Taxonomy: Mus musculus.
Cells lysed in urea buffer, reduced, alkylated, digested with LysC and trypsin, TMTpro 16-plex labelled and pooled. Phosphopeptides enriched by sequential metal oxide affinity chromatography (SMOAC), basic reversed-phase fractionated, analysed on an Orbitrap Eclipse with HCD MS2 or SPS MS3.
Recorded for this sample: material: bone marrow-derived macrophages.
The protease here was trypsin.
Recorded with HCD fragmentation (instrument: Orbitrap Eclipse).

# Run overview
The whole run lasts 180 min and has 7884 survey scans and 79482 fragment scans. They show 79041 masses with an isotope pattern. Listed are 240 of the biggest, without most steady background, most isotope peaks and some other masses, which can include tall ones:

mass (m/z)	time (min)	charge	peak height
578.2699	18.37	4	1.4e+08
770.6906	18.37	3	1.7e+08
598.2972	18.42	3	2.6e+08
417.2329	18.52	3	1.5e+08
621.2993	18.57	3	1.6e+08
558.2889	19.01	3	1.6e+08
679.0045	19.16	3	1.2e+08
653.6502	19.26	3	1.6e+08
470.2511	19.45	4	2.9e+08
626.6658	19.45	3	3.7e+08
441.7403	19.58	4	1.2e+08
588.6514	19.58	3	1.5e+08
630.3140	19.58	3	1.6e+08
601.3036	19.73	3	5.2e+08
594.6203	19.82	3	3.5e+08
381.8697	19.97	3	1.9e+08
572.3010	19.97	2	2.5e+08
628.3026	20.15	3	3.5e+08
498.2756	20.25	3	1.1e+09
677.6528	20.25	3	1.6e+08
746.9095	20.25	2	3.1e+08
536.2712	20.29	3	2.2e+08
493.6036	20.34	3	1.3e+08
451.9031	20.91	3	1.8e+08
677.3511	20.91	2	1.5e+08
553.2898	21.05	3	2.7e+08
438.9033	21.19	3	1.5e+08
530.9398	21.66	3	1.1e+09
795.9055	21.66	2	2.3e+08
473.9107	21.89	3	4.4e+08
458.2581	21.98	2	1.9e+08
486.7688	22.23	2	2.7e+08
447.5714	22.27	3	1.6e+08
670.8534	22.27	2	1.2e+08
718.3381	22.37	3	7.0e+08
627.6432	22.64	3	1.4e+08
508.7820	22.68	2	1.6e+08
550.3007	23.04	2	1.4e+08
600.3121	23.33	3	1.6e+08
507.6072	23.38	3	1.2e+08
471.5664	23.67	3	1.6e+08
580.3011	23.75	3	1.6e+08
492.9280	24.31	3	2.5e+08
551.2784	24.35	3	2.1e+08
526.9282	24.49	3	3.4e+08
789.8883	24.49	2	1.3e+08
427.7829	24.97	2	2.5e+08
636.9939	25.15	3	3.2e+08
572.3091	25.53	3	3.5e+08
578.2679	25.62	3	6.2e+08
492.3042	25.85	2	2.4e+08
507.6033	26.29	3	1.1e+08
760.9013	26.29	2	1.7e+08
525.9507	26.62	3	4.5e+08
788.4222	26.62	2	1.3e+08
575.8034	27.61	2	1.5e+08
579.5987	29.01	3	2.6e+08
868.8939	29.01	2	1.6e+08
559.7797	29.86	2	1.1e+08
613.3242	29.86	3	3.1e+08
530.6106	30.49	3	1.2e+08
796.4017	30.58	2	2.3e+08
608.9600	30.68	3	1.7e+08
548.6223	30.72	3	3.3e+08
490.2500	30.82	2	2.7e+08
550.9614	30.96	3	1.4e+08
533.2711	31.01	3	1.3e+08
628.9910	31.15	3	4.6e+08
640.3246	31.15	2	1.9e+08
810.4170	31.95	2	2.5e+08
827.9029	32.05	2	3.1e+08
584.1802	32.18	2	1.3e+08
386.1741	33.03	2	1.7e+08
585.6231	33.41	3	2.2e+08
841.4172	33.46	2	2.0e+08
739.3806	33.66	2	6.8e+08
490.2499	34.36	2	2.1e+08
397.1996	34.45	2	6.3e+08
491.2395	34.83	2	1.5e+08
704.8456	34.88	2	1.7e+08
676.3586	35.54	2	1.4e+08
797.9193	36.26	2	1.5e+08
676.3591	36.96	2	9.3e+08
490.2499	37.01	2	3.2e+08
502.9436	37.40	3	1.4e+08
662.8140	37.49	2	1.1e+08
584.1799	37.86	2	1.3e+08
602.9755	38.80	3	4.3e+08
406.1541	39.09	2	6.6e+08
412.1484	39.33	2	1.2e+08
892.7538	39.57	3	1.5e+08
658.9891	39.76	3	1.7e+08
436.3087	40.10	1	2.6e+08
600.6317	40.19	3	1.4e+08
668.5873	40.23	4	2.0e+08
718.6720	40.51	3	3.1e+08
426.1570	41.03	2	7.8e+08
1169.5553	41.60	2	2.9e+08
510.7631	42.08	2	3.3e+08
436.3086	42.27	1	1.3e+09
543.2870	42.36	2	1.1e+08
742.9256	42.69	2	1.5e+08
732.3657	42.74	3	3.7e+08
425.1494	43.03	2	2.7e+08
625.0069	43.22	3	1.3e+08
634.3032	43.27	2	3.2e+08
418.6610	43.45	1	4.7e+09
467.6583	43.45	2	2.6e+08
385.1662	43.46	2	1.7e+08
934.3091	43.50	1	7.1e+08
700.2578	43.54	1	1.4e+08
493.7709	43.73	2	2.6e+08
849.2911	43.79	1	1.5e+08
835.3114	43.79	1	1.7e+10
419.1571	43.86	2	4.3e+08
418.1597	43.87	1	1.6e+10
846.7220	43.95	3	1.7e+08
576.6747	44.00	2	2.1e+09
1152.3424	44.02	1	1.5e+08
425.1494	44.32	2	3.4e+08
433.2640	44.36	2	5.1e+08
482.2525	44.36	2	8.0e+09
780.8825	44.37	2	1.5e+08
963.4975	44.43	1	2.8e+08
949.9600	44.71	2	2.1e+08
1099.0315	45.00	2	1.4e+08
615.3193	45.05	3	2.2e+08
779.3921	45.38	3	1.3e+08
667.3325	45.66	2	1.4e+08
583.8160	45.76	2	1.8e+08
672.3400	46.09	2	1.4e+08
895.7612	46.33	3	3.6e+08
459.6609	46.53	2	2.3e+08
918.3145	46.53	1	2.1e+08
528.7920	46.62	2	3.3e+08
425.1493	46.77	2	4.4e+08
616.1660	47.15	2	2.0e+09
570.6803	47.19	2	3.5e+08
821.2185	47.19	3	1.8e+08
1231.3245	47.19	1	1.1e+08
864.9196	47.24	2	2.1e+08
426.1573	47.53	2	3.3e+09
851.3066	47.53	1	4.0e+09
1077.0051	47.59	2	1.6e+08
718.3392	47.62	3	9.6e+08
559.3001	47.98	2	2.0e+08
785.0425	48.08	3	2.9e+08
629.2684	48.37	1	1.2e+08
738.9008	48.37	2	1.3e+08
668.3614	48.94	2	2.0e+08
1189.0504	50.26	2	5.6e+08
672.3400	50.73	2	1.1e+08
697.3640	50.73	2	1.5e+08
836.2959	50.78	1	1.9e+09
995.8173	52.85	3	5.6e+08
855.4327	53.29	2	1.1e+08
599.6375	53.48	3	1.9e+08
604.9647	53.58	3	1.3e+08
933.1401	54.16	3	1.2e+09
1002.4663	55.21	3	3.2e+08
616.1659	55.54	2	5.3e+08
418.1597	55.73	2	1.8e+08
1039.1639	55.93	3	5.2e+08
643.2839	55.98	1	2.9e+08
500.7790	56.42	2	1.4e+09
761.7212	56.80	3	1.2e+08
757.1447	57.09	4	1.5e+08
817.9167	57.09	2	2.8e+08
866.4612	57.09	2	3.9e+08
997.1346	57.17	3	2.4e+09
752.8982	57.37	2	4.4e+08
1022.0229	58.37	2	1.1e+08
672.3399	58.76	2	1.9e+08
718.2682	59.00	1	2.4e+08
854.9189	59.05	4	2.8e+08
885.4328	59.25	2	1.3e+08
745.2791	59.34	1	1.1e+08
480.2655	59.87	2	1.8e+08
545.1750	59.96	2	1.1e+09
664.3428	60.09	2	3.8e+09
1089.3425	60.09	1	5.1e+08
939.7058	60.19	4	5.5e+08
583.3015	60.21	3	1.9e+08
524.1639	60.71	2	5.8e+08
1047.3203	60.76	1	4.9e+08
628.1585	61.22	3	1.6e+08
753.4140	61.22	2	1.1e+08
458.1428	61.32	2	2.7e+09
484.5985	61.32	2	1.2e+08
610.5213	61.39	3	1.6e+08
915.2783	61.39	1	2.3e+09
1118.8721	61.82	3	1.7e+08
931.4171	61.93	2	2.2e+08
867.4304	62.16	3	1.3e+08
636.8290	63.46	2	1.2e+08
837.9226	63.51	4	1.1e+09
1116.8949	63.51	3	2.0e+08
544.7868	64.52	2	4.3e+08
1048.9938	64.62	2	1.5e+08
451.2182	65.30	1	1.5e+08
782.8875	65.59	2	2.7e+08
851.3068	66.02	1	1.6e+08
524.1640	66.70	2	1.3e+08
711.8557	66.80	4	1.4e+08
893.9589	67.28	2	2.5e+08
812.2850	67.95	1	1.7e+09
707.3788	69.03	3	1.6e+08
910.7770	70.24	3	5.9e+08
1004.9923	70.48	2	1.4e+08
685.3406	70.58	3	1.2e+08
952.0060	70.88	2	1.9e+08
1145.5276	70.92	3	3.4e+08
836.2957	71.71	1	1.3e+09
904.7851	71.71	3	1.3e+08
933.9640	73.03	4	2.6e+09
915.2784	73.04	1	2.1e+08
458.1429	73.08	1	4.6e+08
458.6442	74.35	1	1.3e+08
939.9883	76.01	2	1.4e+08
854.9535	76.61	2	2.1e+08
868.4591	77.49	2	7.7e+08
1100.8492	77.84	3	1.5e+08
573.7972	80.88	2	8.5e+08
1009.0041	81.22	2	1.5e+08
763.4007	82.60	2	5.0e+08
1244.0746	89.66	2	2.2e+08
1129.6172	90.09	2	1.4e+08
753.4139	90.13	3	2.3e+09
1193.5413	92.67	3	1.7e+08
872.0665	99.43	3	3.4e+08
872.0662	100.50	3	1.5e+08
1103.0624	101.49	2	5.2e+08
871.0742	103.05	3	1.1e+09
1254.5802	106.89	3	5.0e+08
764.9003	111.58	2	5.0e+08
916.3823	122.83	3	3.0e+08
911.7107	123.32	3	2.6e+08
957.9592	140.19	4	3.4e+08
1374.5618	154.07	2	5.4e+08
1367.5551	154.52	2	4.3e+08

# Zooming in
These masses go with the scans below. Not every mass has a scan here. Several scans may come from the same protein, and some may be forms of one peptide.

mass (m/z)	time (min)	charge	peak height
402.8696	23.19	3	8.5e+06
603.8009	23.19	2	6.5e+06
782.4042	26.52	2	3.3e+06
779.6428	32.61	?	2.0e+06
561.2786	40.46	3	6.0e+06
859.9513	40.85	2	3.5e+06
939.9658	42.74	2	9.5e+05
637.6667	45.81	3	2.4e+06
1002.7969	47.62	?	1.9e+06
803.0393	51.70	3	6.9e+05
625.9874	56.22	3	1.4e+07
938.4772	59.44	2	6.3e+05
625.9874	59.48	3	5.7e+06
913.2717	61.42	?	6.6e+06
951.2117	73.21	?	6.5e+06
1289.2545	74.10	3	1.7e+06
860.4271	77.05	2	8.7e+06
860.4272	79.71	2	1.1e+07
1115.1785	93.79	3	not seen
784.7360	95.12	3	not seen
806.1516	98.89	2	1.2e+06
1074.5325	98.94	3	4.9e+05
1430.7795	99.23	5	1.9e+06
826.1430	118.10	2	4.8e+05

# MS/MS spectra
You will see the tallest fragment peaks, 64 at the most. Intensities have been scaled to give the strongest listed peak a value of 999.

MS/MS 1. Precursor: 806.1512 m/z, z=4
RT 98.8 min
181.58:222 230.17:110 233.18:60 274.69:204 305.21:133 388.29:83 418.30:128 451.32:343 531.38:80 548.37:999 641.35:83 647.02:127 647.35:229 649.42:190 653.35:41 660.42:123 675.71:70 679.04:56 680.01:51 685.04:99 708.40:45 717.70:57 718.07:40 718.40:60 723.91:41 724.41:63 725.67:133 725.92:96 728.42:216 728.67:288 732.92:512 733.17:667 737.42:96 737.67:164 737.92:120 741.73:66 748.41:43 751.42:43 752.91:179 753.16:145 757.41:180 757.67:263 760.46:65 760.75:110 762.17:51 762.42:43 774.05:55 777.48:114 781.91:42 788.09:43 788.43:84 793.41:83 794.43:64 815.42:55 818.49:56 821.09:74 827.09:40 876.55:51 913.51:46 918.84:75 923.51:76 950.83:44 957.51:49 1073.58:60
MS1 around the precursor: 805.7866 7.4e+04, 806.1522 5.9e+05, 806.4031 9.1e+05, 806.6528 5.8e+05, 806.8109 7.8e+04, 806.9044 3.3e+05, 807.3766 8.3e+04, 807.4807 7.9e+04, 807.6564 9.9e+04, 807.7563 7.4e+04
Labelled peaks:
548.37	y2
451.32	y1
274.69	y2^2
649.42	y3
305.21	whole tag
418.30	b1
660.42	b3
777.48	y4
531.38	b2
760.46	y4-NH3
1073.58	b8-H3PO4
818.49	b5
876.55	y5
Peptide call: [+304.2071]-LLEGTGS[+79.9663]EVS[+79.9663]S[+79.9663]TRRGGTLVQTPK[+304.2071]
Probability: 0.20
Alternative assignments: [+304.2071]-LLEGTGS[+79.9663]EVSS[+79.9663]TRRGGT[+79.9663]LVQTPK[+304.2071] - 0.10; [+304.2071]-LLEGTGS[+79.9663]EVSS[+79.9663]T[+79.9663]RRGGTLVQTPK[+304.2071] - 0.10; [+304.2071]-LLEGTGS[+79.9663]EVS[+79.9663]STRRGGT[+79.9663]LVQTPK[+304.2071] - 0.10
Localization is not certain.
Protein: Leukotriene B4 receptor 1 (Ltb4r, O88855), if the peptide is right

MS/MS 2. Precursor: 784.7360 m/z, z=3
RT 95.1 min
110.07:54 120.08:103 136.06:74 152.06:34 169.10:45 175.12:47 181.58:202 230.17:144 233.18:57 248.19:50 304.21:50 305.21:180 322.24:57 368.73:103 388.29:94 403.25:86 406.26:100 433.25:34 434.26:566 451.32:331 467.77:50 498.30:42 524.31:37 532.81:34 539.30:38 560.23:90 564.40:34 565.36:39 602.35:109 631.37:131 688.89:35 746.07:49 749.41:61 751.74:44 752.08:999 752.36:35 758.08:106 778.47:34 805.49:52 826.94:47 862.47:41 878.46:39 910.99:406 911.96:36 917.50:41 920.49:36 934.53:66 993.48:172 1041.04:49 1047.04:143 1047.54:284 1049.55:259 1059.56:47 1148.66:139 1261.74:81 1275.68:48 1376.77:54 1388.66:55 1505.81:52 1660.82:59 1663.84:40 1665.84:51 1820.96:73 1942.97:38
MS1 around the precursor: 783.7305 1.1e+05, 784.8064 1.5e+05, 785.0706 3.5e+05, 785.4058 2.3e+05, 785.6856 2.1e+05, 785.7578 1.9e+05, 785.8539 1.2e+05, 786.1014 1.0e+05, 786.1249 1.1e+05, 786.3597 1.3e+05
Labelled peaks:
752.08	parent-H3PO4^3
434.26	b1
910.99	y13-H3PO4^2
451.32	y1
305.21	whole tag
993.48	b6
1148.66	y7-H3PO4
631.37	y8-H3PO4^2
602.35	b3
120.08	Imm-F
368.73	y3^2
406.26	a1
560.23	int PAFED
403.25	y4-H3PO4^2
1261.74	y8-H3PO4
1820.96	y13-H3PO4
934.53	y5-H3PO4
749.41	b4
1376.77	y9-H3PO4
805.49	y4-H3PO4
1505.81	y10-H3PO4
304.21	y2^2
467.77	y5-H3PO4^2
826.94	y11-H3PO4^2
169.10	int PA
862.47	y12-H3PO4^2
878.46	b5
524.31	y6-H3PO4^2
688.89	y9-H3PO4^2
Peptide call: [+304.2071]-EPAFEDITLES[+79.9663]ERK[+304.2071]
Probability: 0.99
Protein: Pre-mRNA-processing factor 40 homolog A (Prpf40a, Q9R1C7)

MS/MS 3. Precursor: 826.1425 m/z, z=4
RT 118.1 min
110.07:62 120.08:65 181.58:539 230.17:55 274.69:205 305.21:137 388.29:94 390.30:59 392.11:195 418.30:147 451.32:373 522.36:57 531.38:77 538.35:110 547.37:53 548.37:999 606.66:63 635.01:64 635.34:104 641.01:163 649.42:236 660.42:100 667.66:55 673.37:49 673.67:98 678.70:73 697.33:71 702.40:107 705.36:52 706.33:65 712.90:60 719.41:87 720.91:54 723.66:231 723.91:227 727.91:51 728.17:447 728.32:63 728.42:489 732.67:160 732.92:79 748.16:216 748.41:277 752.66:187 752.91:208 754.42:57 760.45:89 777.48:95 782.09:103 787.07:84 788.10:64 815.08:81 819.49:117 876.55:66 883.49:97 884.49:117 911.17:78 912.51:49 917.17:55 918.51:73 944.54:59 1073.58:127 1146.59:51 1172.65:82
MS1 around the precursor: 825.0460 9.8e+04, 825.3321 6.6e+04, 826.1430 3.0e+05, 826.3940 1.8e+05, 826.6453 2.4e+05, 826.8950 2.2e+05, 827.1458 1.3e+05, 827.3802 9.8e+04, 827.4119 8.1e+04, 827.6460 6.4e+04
Labelled peaks:
548.37	y2
451.32	y1
649.42	y3
274.69	y2^2
418.30	b1
305.21	whole tag
1073.58	b8-H3PO4
660.42	b3
777.48	y4
760.45	y4-NH3
1172.65	b9-H3PO4
531.38	b2
876.55	y5
944.54	b7-H3PO4
390.30	a1
Peptide call: [+304.2071]-LLEGTGS[+79.9663]EVS[+79.9663]S[+79.9663]TRRGGT[+79.9663]LVQTPK[+304.2071]
Probability: 0.20
Alternative assignments: [+304.2071]-LLEGTGS[+79.9663]EVS[+79.9663]S[+79.9663]T[+79.9663]RRGGTLVQTPK[+304.2071] - 0.15; [+304.2071]-LLEGTGS[+79.9663]EVSS[+79.9663]T[+79.9663]RRGGT[+79.9663]LVQTPK[+304.2071] - 0.10; [+304.2071]-LLEGT[+79.9663]GSEVS[+79.9663]S[+79.9663]TRRGGT[+79.9663]LVQTPK[+304.2071] - 0.10
Localization is not certain.
Protein: Leukotriene B4 receptor 1 (Ltb4r, O88855), if the peptide is right

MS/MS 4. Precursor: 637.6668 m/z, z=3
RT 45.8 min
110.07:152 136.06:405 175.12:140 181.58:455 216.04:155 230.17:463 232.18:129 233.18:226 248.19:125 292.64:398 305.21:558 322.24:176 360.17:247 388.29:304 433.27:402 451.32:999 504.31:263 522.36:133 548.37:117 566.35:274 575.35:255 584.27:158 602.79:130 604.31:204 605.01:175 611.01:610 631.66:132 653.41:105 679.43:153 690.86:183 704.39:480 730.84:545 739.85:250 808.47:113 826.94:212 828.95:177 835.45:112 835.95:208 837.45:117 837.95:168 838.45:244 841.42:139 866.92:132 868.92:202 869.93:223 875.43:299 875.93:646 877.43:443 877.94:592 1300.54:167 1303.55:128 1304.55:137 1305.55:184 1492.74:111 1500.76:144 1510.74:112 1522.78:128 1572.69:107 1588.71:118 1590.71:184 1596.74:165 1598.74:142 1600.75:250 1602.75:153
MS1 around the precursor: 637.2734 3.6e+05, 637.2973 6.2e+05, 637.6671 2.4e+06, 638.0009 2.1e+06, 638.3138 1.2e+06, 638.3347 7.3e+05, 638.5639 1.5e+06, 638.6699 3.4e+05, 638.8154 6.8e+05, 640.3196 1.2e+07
Labelled peaks:
451.32	y1
305.21	whole tag
730.84	b9^2
704.39	b4
433.27	b1
566.35	y2
504.31	b2
575.35	b3
604.31	y6^2
605.01	parent-H3PO4^3
216.04	Imm-Y(ph)
679.43	y3
631.66	parent-H2O^3
808.47	y4
Peptide call: [+304.2071]-QAAEY[+79.9663]REIDK[+304.2071]
Probability: 0.99
Protein: Phosphatidylinositol 3-kinase regulatory subunit alpha (Pik3r1, P26450)

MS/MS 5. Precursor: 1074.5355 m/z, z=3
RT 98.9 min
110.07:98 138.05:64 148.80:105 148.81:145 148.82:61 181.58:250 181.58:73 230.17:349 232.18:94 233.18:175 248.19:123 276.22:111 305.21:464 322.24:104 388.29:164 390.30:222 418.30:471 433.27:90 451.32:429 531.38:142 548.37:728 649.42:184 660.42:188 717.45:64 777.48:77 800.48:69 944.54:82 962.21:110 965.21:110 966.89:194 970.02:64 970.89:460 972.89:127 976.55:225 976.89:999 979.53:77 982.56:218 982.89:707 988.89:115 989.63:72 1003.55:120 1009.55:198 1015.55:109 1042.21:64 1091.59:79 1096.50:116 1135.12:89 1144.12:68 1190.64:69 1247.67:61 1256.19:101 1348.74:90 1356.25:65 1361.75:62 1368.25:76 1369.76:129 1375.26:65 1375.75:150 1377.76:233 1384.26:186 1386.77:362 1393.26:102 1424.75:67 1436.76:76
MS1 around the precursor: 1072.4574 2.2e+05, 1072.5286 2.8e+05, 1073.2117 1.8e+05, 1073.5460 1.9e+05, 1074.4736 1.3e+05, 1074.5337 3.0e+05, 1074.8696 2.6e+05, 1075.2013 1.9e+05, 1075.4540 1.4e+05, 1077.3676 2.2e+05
Labelled peaks:
548.37	y2
418.30	b1
305.21	whole tag
451.32	y1
390.30	a1
660.42	b3
649.42	y3
531.38	b2
944.54	b7-H2O
1091.59	b8
777.48	y4
989.63	y6
800.48	b5-H2O
717.45	b4
Peptide call: [+304.2071]-LLEGTGSEVSS[+79.9663]T[+79.9663]RRGGT[+79.9663]LVQTPK[+304.2071]
Probability: 0.25
Alternative assignments: [+304.2071]-LLEGTGSEVS[+79.9663]S[+79.9663]TRRGGT[+79.9663]LVQTPK[+304.2071] - 0.20; [+304.2071]-LLEGTGSEVS[+79.9663]S[+79.9663]T[+79.9663]RRGGTLVQTPK[+304.2071] - 0.15; [+304.2071]-LLEGTGSEVS[+79.9663]ST[+79.9663]RRGGT[+79.9663]LVQTPK[+304.2071] - 0.15
Localization is not certain.
Protein: Leukotriene B4 receptor 1 (Ltb4r, O88855), if the peptide is right

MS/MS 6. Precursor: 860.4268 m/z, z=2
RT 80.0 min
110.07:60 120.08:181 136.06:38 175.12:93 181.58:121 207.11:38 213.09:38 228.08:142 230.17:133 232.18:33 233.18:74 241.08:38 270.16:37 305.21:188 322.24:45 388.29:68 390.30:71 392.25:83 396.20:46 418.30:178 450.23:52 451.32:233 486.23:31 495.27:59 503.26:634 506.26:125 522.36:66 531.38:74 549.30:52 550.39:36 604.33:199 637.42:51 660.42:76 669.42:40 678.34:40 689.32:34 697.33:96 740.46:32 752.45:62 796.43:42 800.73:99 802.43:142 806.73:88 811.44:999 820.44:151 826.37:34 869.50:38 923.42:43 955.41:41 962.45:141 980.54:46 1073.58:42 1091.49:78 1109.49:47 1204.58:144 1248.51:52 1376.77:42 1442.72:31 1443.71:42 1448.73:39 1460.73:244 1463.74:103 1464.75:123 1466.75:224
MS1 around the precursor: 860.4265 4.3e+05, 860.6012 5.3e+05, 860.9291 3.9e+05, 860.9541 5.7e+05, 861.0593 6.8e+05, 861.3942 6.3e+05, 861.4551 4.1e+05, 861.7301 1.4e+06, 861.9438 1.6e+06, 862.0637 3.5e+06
Labelled peaks:
811.44	parent-H3PO4^2
305.21	whole tag
418.30	b1
1204.58	y12-H3PO4
962.45	y10-H3PO4
175.12	y1
1091.49	y11-H3PO4
660.42	b3
531.38	b2
390.30	a1
549.30	y5
450.23	y4
1073.58	b8-H3PO4
678.34	y6
Peptide call: [+304.2071]-LLEGTGS[+79.9663]EVSSTR
Probability: 0.50
Alternative assignments: [+304.2071]-LLEGT[+79.9663]GSEVSSTR - 0.50
Localization is not certain.
Protein: Leukotriene B4 receptor 1 (Ltb4r, O88855)

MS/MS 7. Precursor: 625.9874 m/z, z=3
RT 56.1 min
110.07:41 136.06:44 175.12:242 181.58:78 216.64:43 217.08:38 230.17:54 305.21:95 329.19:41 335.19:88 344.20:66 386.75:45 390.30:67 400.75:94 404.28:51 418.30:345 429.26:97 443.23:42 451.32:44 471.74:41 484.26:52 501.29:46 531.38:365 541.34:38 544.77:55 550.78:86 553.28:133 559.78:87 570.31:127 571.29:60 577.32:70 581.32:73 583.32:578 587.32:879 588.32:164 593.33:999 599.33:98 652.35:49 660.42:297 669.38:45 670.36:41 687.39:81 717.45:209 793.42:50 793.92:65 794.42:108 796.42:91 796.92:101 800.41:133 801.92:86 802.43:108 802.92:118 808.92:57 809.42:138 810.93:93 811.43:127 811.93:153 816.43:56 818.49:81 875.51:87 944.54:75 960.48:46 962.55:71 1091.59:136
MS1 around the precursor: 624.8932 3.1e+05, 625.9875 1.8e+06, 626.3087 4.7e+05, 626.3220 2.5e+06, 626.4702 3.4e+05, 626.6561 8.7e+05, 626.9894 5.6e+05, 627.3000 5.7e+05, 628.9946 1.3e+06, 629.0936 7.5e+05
Labelled peaks:
593.33	parent-H3PO4^3
531.38	b2
418.30	b1
660.42	b3
175.12	y1
717.45	b4
588.32	y5-H3PO4
1091.59	b8
802.92	b13-H3PO4^2 M+1
802.43	b13-H3PO4^2
305.21	whole tag
875.51	b6
559.78	y11-H3PO4^2
818.49	b5
687.39	y6-H3PO4
944.54	b7-H2O
962.55	b7
390.30	a1
344.20	y6-H3PO4^2
816.43	y7-H3PO4
501.29	y4-H3PO4
960.48	y9-H3PO4
216.64	y3^2
217.08	int SE
Peptide call: [+304.2071]-LLEGTGSEVSS[+79.9663]TRR
Probability: 0.65
Alternative assignments: [+304.2071]-LLEGTGSEVSST[+79.9663]RR - 0.20; [+304.2071]-LLEGTGSEVS[+79.9663]STRR - 0.15
Localization is not certain.
Protein: Leukotriene B4 receptor 1 (Ltb4r, O88855)

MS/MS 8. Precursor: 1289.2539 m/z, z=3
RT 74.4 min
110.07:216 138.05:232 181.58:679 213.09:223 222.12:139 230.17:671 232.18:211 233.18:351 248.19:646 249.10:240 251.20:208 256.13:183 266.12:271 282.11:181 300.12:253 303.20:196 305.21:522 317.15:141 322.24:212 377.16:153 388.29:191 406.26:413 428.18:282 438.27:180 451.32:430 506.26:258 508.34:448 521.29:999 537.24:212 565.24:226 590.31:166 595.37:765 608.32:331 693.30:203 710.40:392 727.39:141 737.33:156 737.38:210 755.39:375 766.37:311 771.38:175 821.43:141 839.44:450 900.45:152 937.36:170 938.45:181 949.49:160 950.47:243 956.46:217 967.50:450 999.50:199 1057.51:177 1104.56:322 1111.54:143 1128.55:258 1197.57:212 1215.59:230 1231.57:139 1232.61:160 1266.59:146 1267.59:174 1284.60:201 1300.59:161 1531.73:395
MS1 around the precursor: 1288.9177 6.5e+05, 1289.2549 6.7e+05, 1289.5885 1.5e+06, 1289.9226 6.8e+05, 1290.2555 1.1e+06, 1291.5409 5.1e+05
Labelled peaks: none made
Peptide call: no confident match

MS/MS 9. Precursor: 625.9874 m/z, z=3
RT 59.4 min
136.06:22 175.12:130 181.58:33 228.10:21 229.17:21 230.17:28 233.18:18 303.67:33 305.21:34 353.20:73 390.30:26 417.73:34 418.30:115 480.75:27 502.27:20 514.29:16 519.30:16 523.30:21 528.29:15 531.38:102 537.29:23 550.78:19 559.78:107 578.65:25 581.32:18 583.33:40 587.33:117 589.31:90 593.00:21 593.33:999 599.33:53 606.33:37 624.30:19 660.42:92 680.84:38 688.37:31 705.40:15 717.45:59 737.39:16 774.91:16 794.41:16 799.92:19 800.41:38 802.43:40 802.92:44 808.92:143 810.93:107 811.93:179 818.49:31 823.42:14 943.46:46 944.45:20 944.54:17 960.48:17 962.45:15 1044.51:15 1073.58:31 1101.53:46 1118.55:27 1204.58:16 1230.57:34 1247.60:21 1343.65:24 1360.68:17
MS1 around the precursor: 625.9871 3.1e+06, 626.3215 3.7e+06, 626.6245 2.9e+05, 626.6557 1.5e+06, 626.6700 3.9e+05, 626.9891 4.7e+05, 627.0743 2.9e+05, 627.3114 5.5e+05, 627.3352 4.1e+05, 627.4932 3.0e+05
Labelled peaks:
593.33	parent-H3PO4^3
175.12	y1
418.30	b1
559.78	y11-H3PO4^2
531.38	b2
660.42	b3
589.31	y5-NH3
353.20	y6^2
717.45	b4
802.92	b13-H3PO4^2 M+1
802.43	b13-H3PO4^2
680.84	y13-H3PO4^2
606.33	y5
305.21	whole tag
417.73	y7^2
303.67	y5^2
1073.58	b8-H3PO4
818.49	b5
688.37	y6-NH3
480.75	y9-H3PO4^2
1118.55	y11-H3PO4
390.30	a1
1247.60	y12-H3PO4
502.27	y4-NH3
624.30	y12-H3PO4^2
960.48	y9-H3PO4
1360.68	y13-H3PO4
944.54	b7-H3PO4
519.30	y4
705.40	y6
Peptide call: [+304.2071]-LLEGTGS[+79.9663]EVSSTRR
Probability: 0.99
Protein: Leukotriene B4 receptor 1 (Ltb4r, O88855)

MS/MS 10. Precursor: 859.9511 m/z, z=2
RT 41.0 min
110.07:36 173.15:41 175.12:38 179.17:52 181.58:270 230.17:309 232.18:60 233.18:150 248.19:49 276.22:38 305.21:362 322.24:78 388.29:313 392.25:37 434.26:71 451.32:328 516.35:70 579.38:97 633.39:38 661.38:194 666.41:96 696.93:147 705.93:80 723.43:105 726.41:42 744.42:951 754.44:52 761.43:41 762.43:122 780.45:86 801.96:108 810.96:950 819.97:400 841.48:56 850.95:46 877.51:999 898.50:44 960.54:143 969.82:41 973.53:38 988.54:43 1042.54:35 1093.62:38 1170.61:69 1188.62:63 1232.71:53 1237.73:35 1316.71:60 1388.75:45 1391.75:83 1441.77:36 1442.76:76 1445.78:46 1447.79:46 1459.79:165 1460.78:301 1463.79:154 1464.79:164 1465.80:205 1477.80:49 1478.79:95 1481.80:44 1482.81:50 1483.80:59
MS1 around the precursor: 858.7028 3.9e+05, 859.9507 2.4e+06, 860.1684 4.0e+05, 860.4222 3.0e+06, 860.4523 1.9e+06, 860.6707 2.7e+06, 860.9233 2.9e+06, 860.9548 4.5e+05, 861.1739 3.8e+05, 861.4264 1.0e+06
Labelled peaks:
877.51	y6
744.42	b4-H3PO4
810.96	parent-H3PO4^2
305.21	whole tag
451.32	y1
661.38	b3
696.93	y8-H3PO4^2
960.54	y7-H3PO4
723.43	y4
579.38	y2
666.41	y3
780.45	y5
1170.61	b9-H3PO4
841.48	b5-H3PO4
754.44	y9-H3PO4^2
850.95	parent-H2O^2
898.50	b6-H3PO4
633.39	a3
1042.54	b8-H3PO4
Peptide call: [+42.0106]-ADK[+304.2071]T[+79.9663]PGGSQK[+304.2071]
Probability: 0.99
Protein: U2 snRNP-associated SURP motif-containing protein (U2surp, Q6NV83)

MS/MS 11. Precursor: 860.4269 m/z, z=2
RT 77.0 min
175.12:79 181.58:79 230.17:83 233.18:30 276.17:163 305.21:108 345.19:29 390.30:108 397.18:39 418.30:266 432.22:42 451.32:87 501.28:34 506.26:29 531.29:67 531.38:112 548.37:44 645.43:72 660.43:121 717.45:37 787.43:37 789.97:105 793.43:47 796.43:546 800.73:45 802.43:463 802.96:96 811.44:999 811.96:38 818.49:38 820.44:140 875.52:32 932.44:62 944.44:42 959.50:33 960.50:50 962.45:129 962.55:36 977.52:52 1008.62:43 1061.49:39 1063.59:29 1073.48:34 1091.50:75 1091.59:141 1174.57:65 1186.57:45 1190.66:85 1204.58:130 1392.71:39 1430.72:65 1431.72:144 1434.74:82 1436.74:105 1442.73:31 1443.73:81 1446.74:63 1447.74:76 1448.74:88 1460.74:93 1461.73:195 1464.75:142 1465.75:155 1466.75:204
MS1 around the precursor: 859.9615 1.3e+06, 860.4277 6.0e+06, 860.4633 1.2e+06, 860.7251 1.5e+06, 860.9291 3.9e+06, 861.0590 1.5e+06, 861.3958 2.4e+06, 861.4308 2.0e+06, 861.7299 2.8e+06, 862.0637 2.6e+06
Against scan 9, this peptide measures about 156.10 Da lighter. Shared peaks include scan 9's b1, b2, b3, b4, b5 and y1.
Labelled peaks:
811.44	parent-H3PO4^2
418.30	b1
276.17	y2
1091.59	b8
1204.58	y12-H3PO4
962.45	y10-H3PO4
660.43	b3
531.38	b2
390.30	a1
305.21	whole tag
1190.66	b9
175.12	y1
1091.50	y11-H3PO4
531.29	y5-H3PO4
432.22	y4-H3PO4
818.49	b5
717.45	b4
962.55	b7
875.52	b6
1063.59	a8
345.19	y3-H3PO4
Peptide call: [+304.2071]-LLEGTGSEVSS[+79.9663]TR
Probability: 0.90
Alternative assignments: [+304.2071]-LLEGTGSEVS[+79.9663]STR - 0.05
Localization is not certain.
Protein: Leukotriene B4 receptor 1 (Ltb4r, O88855)

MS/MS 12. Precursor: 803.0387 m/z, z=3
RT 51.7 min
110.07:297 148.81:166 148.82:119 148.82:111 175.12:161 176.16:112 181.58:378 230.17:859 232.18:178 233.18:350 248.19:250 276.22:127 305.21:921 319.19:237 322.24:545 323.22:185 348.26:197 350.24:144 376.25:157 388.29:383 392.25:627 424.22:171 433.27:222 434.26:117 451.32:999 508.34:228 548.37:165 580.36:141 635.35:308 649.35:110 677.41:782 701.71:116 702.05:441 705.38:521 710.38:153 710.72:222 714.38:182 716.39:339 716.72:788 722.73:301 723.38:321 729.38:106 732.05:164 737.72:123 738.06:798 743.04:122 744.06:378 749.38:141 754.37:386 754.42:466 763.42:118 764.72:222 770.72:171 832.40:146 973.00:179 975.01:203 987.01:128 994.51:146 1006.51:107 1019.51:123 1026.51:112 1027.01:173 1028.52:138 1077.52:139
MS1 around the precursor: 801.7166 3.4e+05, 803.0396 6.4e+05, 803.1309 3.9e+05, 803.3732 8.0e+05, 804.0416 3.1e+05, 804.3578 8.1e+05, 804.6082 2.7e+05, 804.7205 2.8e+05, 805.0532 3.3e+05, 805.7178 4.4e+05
Labelled peaks:
451.32	y1
305.21	whole tag
677.41	y3
433.27	b1
580.36	y2
Peptide call: [+304.2071]-QTSRQM[+15.9949]S[+79.9663]LC[+57.0215]GT[+79.9663]PEK[+304.2071]
Probability: 0.15
Alternative assignments: [+304.2071]-QTS[+79.9663]RQM[+15.9949]SLC[+57.0215]GT[+79.9663]PEK[+304.2071] - 0.10; [+304.2071]-QT[+79.9663]SRQM[+15.9949]SLC[+57.0215]GT[+79.9663]PEK[+304.2071] - 0.05
Localization is not certain.
Protein: Ubiquitin carboxyl-terminal hydrolase 24 (Usp24, B1AY13), if the peptide is right

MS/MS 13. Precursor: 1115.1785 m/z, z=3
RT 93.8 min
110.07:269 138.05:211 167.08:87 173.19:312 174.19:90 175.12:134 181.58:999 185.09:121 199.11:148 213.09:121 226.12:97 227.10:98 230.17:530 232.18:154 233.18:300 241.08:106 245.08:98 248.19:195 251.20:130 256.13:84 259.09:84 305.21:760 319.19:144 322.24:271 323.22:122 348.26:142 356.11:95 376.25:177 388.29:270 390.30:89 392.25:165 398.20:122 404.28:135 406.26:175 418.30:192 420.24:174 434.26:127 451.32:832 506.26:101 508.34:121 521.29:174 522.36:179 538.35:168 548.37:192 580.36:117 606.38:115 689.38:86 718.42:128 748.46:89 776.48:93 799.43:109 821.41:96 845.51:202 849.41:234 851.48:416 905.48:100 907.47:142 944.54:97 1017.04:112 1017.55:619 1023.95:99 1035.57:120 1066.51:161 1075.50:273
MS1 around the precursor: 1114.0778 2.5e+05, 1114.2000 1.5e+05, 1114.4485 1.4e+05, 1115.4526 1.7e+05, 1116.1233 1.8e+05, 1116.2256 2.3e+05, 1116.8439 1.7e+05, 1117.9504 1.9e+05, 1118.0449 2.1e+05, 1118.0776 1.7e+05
Labelled peaks:
451.32	y1
305.21	whole tag
851.48	y5
1075.50	b7
849.41	b5
521.29	b2
420.24	b1
538.35	y2
392.25	a1
821.41	a5
689.38	b4
Peptide call: [+304.2071]-DTPAC[+57.0215]PEPGPTDSFM[+15.9949]TSS[+79.9663]TIPESSK[+304.2071]
Probability: 0.20
Alternative assignments: [+304.2071]-DTPAC[+57.0215]PEPGPTDSFM[+15.9949]TS[+79.9663]STIPESSK[+304.2071] - 0.20; [+304.2071]-DTPAC[+57.0215]PEPGPTDS[+79.9663]FM[+15.9949]TSSTIPESSK[+304.2071] - 0.15; [+304.2071]-DTPAC[+57.0215]PEPGPTDSFM[+15.9949]T[+79.9663]SSTIPESSK[+304.2071] - 0.15
Localization is not certain.
Protein: Leukotriene B4 receptor 1 (Ltb4r, O88855), if the peptide is right

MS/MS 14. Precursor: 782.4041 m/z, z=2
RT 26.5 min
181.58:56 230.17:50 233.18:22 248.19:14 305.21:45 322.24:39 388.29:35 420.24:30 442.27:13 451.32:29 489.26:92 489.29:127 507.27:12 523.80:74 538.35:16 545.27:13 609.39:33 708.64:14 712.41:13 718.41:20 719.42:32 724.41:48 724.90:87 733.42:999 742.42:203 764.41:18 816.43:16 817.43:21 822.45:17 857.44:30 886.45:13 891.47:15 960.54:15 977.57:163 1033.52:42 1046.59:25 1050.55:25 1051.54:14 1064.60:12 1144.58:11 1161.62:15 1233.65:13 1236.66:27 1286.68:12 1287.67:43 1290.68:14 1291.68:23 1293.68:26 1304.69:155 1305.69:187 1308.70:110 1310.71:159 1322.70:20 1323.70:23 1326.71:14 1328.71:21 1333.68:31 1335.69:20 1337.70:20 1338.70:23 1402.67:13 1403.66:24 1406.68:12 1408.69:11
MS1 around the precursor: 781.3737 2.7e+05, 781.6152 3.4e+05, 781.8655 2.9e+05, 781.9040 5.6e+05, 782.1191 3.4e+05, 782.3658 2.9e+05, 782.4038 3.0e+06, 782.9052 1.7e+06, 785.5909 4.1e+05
Labelled peaks:
733.42	parent-H3PO4^2
742.42	b4-H3PO4
977.57	y6
489.29	y6^2
489.26	b2-H3PO4
523.80	y7-H3PO4^2
724.41	y4
305.21	whole tag
609.39	y3
857.44	b5-H3PO4
420.24	b1
451.32	y1
1046.59	y7-H3PO4
538.35	y2
960.54	y6-NH3
Peptide call: [+304.2071]-DS[+79.9663]PRDASK[+304.2071]
Probability: 0.99
Protein: U2 snRNP-associated SURP motif-containing protein (U2surp, Q6NV83)

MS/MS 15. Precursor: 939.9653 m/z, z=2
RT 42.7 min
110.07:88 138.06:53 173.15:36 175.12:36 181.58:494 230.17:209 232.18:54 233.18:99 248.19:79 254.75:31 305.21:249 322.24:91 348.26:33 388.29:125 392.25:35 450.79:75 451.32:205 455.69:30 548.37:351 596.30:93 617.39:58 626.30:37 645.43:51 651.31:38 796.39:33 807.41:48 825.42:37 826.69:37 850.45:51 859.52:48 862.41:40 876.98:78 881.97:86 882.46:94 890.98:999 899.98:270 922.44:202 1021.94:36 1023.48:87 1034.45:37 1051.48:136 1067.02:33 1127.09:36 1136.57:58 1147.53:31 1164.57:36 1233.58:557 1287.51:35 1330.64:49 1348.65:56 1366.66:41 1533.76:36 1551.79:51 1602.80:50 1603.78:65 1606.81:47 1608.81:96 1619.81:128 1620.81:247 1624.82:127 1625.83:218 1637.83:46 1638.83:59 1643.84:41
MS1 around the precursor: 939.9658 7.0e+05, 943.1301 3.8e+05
Labelled peaks:
890.98	parent-H3PO4^2
1233.58	b8-H3PO4
548.37	y2
305.21	whole tag
451.32	y1
922.44	b5
1051.48	b6
1023.48	a6
617.39	y3-H3PO4
1136.57	a7
1330.64	b9-H3PO4
807.41	b4
859.52	y5-H3PO4
651.31	b3
1034.45	b6-NH3
1164.57	b7
1147.53	b7-NH3
Peptide call: [+304.2071]-C[+57.0215]GERDELS[+79.9663]PK[+304.2071]
Probability: 0.99
Protein: NGFI-A-binding protein 1 (Nab1, Q61122)

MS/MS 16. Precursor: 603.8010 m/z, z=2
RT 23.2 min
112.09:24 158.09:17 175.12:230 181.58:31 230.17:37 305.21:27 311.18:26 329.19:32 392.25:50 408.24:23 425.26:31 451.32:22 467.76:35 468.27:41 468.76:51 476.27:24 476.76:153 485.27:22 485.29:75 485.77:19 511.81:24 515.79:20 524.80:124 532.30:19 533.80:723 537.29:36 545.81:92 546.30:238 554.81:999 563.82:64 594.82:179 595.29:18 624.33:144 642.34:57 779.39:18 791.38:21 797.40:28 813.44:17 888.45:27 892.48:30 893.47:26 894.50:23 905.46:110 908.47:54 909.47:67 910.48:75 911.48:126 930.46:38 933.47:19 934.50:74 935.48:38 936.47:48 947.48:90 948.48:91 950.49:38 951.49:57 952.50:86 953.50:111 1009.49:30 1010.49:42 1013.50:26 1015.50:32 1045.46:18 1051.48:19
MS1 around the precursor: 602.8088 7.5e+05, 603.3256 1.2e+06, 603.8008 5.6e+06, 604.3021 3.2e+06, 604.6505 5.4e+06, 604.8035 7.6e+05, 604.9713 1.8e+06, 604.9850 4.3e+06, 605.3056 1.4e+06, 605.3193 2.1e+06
Labelled peaks:
554.81	parent-H3PO4^2
175.12	y1
624.33	b3-H3PO4
485.29	y4
934.50	b6-H3PO4
392.25	b1
468.27	y4-NH3
537.29	b2-H2O
467.76	b6-H3PO4^2
305.21	whole tag
311.18	int PGR
112.09	Imm-R-NH3
595.29	parent-NH3^2
158.09	y1-NH3
Peptide call: [+304.2071]-SYS[+79.9663]PGRR
Probability: 0.95
Protein: Calcium homeostasis endoplasmic reticulum protein (Cherp, Q8CGZ0)

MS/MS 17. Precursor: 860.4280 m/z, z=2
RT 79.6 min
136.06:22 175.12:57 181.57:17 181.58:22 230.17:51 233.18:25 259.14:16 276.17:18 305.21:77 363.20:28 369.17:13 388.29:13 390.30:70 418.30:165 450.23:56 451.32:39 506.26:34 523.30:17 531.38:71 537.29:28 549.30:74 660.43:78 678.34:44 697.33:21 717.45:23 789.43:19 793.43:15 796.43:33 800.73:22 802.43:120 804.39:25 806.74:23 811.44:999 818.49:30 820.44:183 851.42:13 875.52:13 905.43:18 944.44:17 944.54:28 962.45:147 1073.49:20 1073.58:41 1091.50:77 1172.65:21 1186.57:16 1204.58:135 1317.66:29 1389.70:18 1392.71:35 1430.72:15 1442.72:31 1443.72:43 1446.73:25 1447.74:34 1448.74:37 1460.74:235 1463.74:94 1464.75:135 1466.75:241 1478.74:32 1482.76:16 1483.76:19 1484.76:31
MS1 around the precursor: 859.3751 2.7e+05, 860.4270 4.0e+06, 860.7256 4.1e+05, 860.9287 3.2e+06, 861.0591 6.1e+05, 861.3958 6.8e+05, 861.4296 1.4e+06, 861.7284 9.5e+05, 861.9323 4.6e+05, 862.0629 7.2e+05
Same precursor as scan 11, but 3 min later. A modification may sit on another residue here, which would move the fragments between the two sites. Recurring here: that scan's b1, b2, b3, b4, b5, b6, y1 and y2.
Labelled peaks:
811.44	parent-H3PO4^2
418.30	b1
962.45	y10-H3PO4
1204.58	y12-H3PO4
660.43	b3
305.21	whole tag
1091.50	y11-H3PO4
549.30	y5
531.38	b2
390.30	a1
175.12	y1
450.23	y4
678.34	y6
1073.58	b8-H3PO4
818.49	b5
363.20	y3
944.54	b7-H3PO4
804.39	y8-H3PO4
717.45	b4
1172.65	b9-H3PO4
905.43	y9-H3PO4
276.17	y2
259.14	y2-NH3
875.52	b6
851.42	parent-H2O^2
Peptide call: [+304.2071]-LLEGTGS[+79.9663]EVSSTR
Probability: 0.99
Protein: Leukotriene B4 receptor 1 (Ltb4r, O88855)

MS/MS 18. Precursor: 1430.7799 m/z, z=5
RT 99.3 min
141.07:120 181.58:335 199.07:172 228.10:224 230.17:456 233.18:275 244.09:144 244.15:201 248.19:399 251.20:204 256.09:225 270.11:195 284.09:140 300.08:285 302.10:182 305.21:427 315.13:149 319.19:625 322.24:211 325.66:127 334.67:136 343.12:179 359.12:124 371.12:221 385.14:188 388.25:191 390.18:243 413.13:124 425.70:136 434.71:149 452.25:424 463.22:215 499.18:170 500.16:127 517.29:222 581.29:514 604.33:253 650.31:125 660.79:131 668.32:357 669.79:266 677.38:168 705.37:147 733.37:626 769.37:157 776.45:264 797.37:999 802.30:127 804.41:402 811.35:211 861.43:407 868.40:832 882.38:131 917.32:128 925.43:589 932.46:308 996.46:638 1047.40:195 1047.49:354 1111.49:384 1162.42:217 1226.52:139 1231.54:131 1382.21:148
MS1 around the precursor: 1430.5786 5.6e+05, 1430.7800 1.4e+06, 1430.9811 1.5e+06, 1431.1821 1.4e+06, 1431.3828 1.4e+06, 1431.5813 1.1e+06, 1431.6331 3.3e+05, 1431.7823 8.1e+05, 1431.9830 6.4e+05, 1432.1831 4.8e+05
Labelled peaks: none made
Peptide call: unknown

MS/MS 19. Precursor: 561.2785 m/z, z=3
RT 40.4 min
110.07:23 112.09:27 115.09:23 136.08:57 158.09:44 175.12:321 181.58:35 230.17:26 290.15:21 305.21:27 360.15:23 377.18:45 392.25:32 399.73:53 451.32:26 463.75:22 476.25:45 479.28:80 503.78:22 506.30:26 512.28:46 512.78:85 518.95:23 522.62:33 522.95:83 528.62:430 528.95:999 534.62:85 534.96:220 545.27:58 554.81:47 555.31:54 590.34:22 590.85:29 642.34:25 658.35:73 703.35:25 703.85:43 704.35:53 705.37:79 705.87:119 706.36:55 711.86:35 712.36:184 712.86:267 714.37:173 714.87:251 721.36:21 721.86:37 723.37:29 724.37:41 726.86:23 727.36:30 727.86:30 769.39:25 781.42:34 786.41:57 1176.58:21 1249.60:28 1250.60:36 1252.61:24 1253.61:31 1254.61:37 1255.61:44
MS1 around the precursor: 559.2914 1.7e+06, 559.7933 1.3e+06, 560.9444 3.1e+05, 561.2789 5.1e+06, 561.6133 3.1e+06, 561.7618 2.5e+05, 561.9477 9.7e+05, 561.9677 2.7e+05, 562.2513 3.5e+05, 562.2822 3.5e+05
Labelled peaks:
528.62	parent-H3PO4^3
175.12	y1
705.87	b10-H3PO4^2 M+1
479.28	b2
705.37	b10-H3PO4^2
658.35	y6-H3PO4
545.27	y5-H3PO4
136.08	Imm-Y
786.41	y7-H3PO4
555.31	b7-H3PO4^2 M+1
399.73	b4^2
554.81	b7-H3PO4^2
476.25	y4
377.18	y3
158.09	y1-NH3
781.42	b4-NH3
392.25	b1
112.09	Imm-R-NH3
305.21	whole tag
642.34	b3
360.15	y3-NH3
463.75	b5^2
290.15	y2
Peptide call: [+304.2071]-SSYRQLS[+79.9663]VSDR
Probability: 0.99
Protein: Ubiquitin carboxyl-terminal hydrolase 24 (Usp24, B1AY13)

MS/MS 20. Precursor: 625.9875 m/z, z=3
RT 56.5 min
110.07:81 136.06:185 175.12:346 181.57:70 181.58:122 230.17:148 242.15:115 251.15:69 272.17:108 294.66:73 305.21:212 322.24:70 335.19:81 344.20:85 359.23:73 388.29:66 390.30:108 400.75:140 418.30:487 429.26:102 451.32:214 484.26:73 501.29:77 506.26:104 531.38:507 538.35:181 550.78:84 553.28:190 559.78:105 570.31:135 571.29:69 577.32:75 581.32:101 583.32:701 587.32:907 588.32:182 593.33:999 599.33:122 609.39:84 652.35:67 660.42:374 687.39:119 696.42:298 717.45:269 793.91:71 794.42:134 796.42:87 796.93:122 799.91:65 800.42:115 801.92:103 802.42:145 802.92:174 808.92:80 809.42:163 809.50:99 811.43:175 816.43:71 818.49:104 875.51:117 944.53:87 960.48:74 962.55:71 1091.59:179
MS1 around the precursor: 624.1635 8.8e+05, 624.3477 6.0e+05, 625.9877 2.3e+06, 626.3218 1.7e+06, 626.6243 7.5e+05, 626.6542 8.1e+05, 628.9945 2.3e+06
The same precursor as scan 9, but 3 min earlier. A modification may sit on another residue here, which would move the fragments between the two sites. The peaks in common include that scan's b1, b2, b3, b4, b5 and y1.
Labelled peaks:
593.33	parent-H3PO4^3
531.38	b2
418.30	b1
660.42	b3
175.12	y1
717.45	b4
305.21	whole tag
588.32	y5-H3PO4
1091.59	b8
687.39	y6-H3PO4
875.51	b6
390.30	a1
559.78	y11-H3PO4^2
818.49	b5
944.53	b7-H2O
344.20	y6-H3PO4^2
501.29	y4-H3PO4
960.48	y9-H3PO4
294.66	y5-H3PO4^2
816.43	y7-H3PO4
962.55	b7
251.15	y4-H3PO4^2
Peptide call: [+304.2071]-LLEGTGSEVSS[+79.9663]TRR
Probability: 0.50
Alternative assignments: [+304.2071]-LLEGTGSEVSST[+79.9663]RR - 0.40; [+304.2071]-LLEGTGSEVS[+79.9663]STRR - 0.05
Localization is not certain.
Protein: Leukotriene B4 receptor 1 (Ltb4r, O88855)

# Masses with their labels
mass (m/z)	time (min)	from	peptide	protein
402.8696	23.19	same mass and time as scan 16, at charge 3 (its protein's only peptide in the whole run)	[+304.2071]-SYS[+79.9663]PGRR	Cherp (rests on one peptide)
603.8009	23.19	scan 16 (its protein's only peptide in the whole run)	[+304.2071]-SYS[+79.9663]PGRR	Cherp (rests on one peptide)
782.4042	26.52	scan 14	[+304.2071]-DS[+79.9663]PRDASK[+304.2071]	U2surp
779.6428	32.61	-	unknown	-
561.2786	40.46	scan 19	[+304.2071]-SSYRQLS[+79.9663]VSDR	Usp24
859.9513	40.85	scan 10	[+42.0106]-ADK[+304.2071]T[+79.9663]PGGSQK[+304.2071]	U2surp
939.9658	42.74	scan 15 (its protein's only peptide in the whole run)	[+304.2071]-C[+57.0215]GERDELS[+79.9663]PK[+304.2071]	Nab1 (rests on one peptide)
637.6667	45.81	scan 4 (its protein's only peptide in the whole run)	[+304.2071]-QAAEY[+79.9663]REIDK[+304.2071]	Pik3r1 (rests on one peptide)
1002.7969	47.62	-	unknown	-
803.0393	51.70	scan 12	[+304.2071]-QTSRQM[+15.9949]S[+79.9663]LC[+57.0215]GT[+79.9663]PEK[+304.2071] (only a guess)	Usp24, if the peptide is right
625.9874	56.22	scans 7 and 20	[+304.2071]-LLEGTGSEVSS[+79.9663]TRR (site uncertain)	Ltb4r
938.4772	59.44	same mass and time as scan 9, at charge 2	[+304.2071]-LLEGTGS[+79.9663]EVSSTRR	Ltb4r
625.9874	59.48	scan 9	[+304.2071]-LLEGTGS[+79.9663]EVSSTRR	Ltb4r
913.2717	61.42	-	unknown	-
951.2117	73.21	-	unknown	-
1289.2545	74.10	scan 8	unknown	-
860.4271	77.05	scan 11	[+304.2071]-LLEGTGSEVSS[+79.9663]TR (site uncertain)	Ltb4r
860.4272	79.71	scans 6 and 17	[+304.2071]-LLEGTGS[+79.9663]EVSSTR	Ltb4r
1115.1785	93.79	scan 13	[+304.2071]-DTPAC[+57.0215]PEPGPTDSFM[+15.9949]TSS[+79.9663]TIPESSK[+304.2071] (only a guess)	Ltb4r, if the peptide is right
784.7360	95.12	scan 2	[+304.2071]-EPAFEDITLES[+79.9663]ERK[+304.2071]	Prpf40a
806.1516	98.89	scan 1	[+304.2071]-LLEGTGS[+79.9663]EVS[+79.9663]S[+79.9663]TRRGGTLVQTPK[+304.2071] (only a guess)	Ltb4r, if the peptide is right
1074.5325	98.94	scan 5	[+304.2071]-LLEGTGSEVSS[+79.9663]T[+79.9663]RRGGT[+79.9663]LVQTPK[+304.2071] (only a guess)	Ltb4r, if the peptide is right
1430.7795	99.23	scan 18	unknown	-
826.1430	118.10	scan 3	[+304.2071]-LLEGTGS[+79.9663]EVS[+79.9663]S[+79.9663]TRRGGT[+79.9663]LVQTPK[+304.2071] (only a guess)	Ltb4r, if the peptide is right

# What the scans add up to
- Scans 6, 7, 9, 11, 17 and 20: 2 peptides of Leukotriene B4 receptor 1 (Ltb4r, O88855). These scans cover residues 304-317 of its 351 residues. Scans 1, 3, 5 and 13 may belong here too.
- Scans 10 and 14: 2 peptides of U2 snRNP-associated SURP motif-containing protein (U2surp, Q6NV83). These scans cover residues 2-11 and 973-980 of its 1029 residues.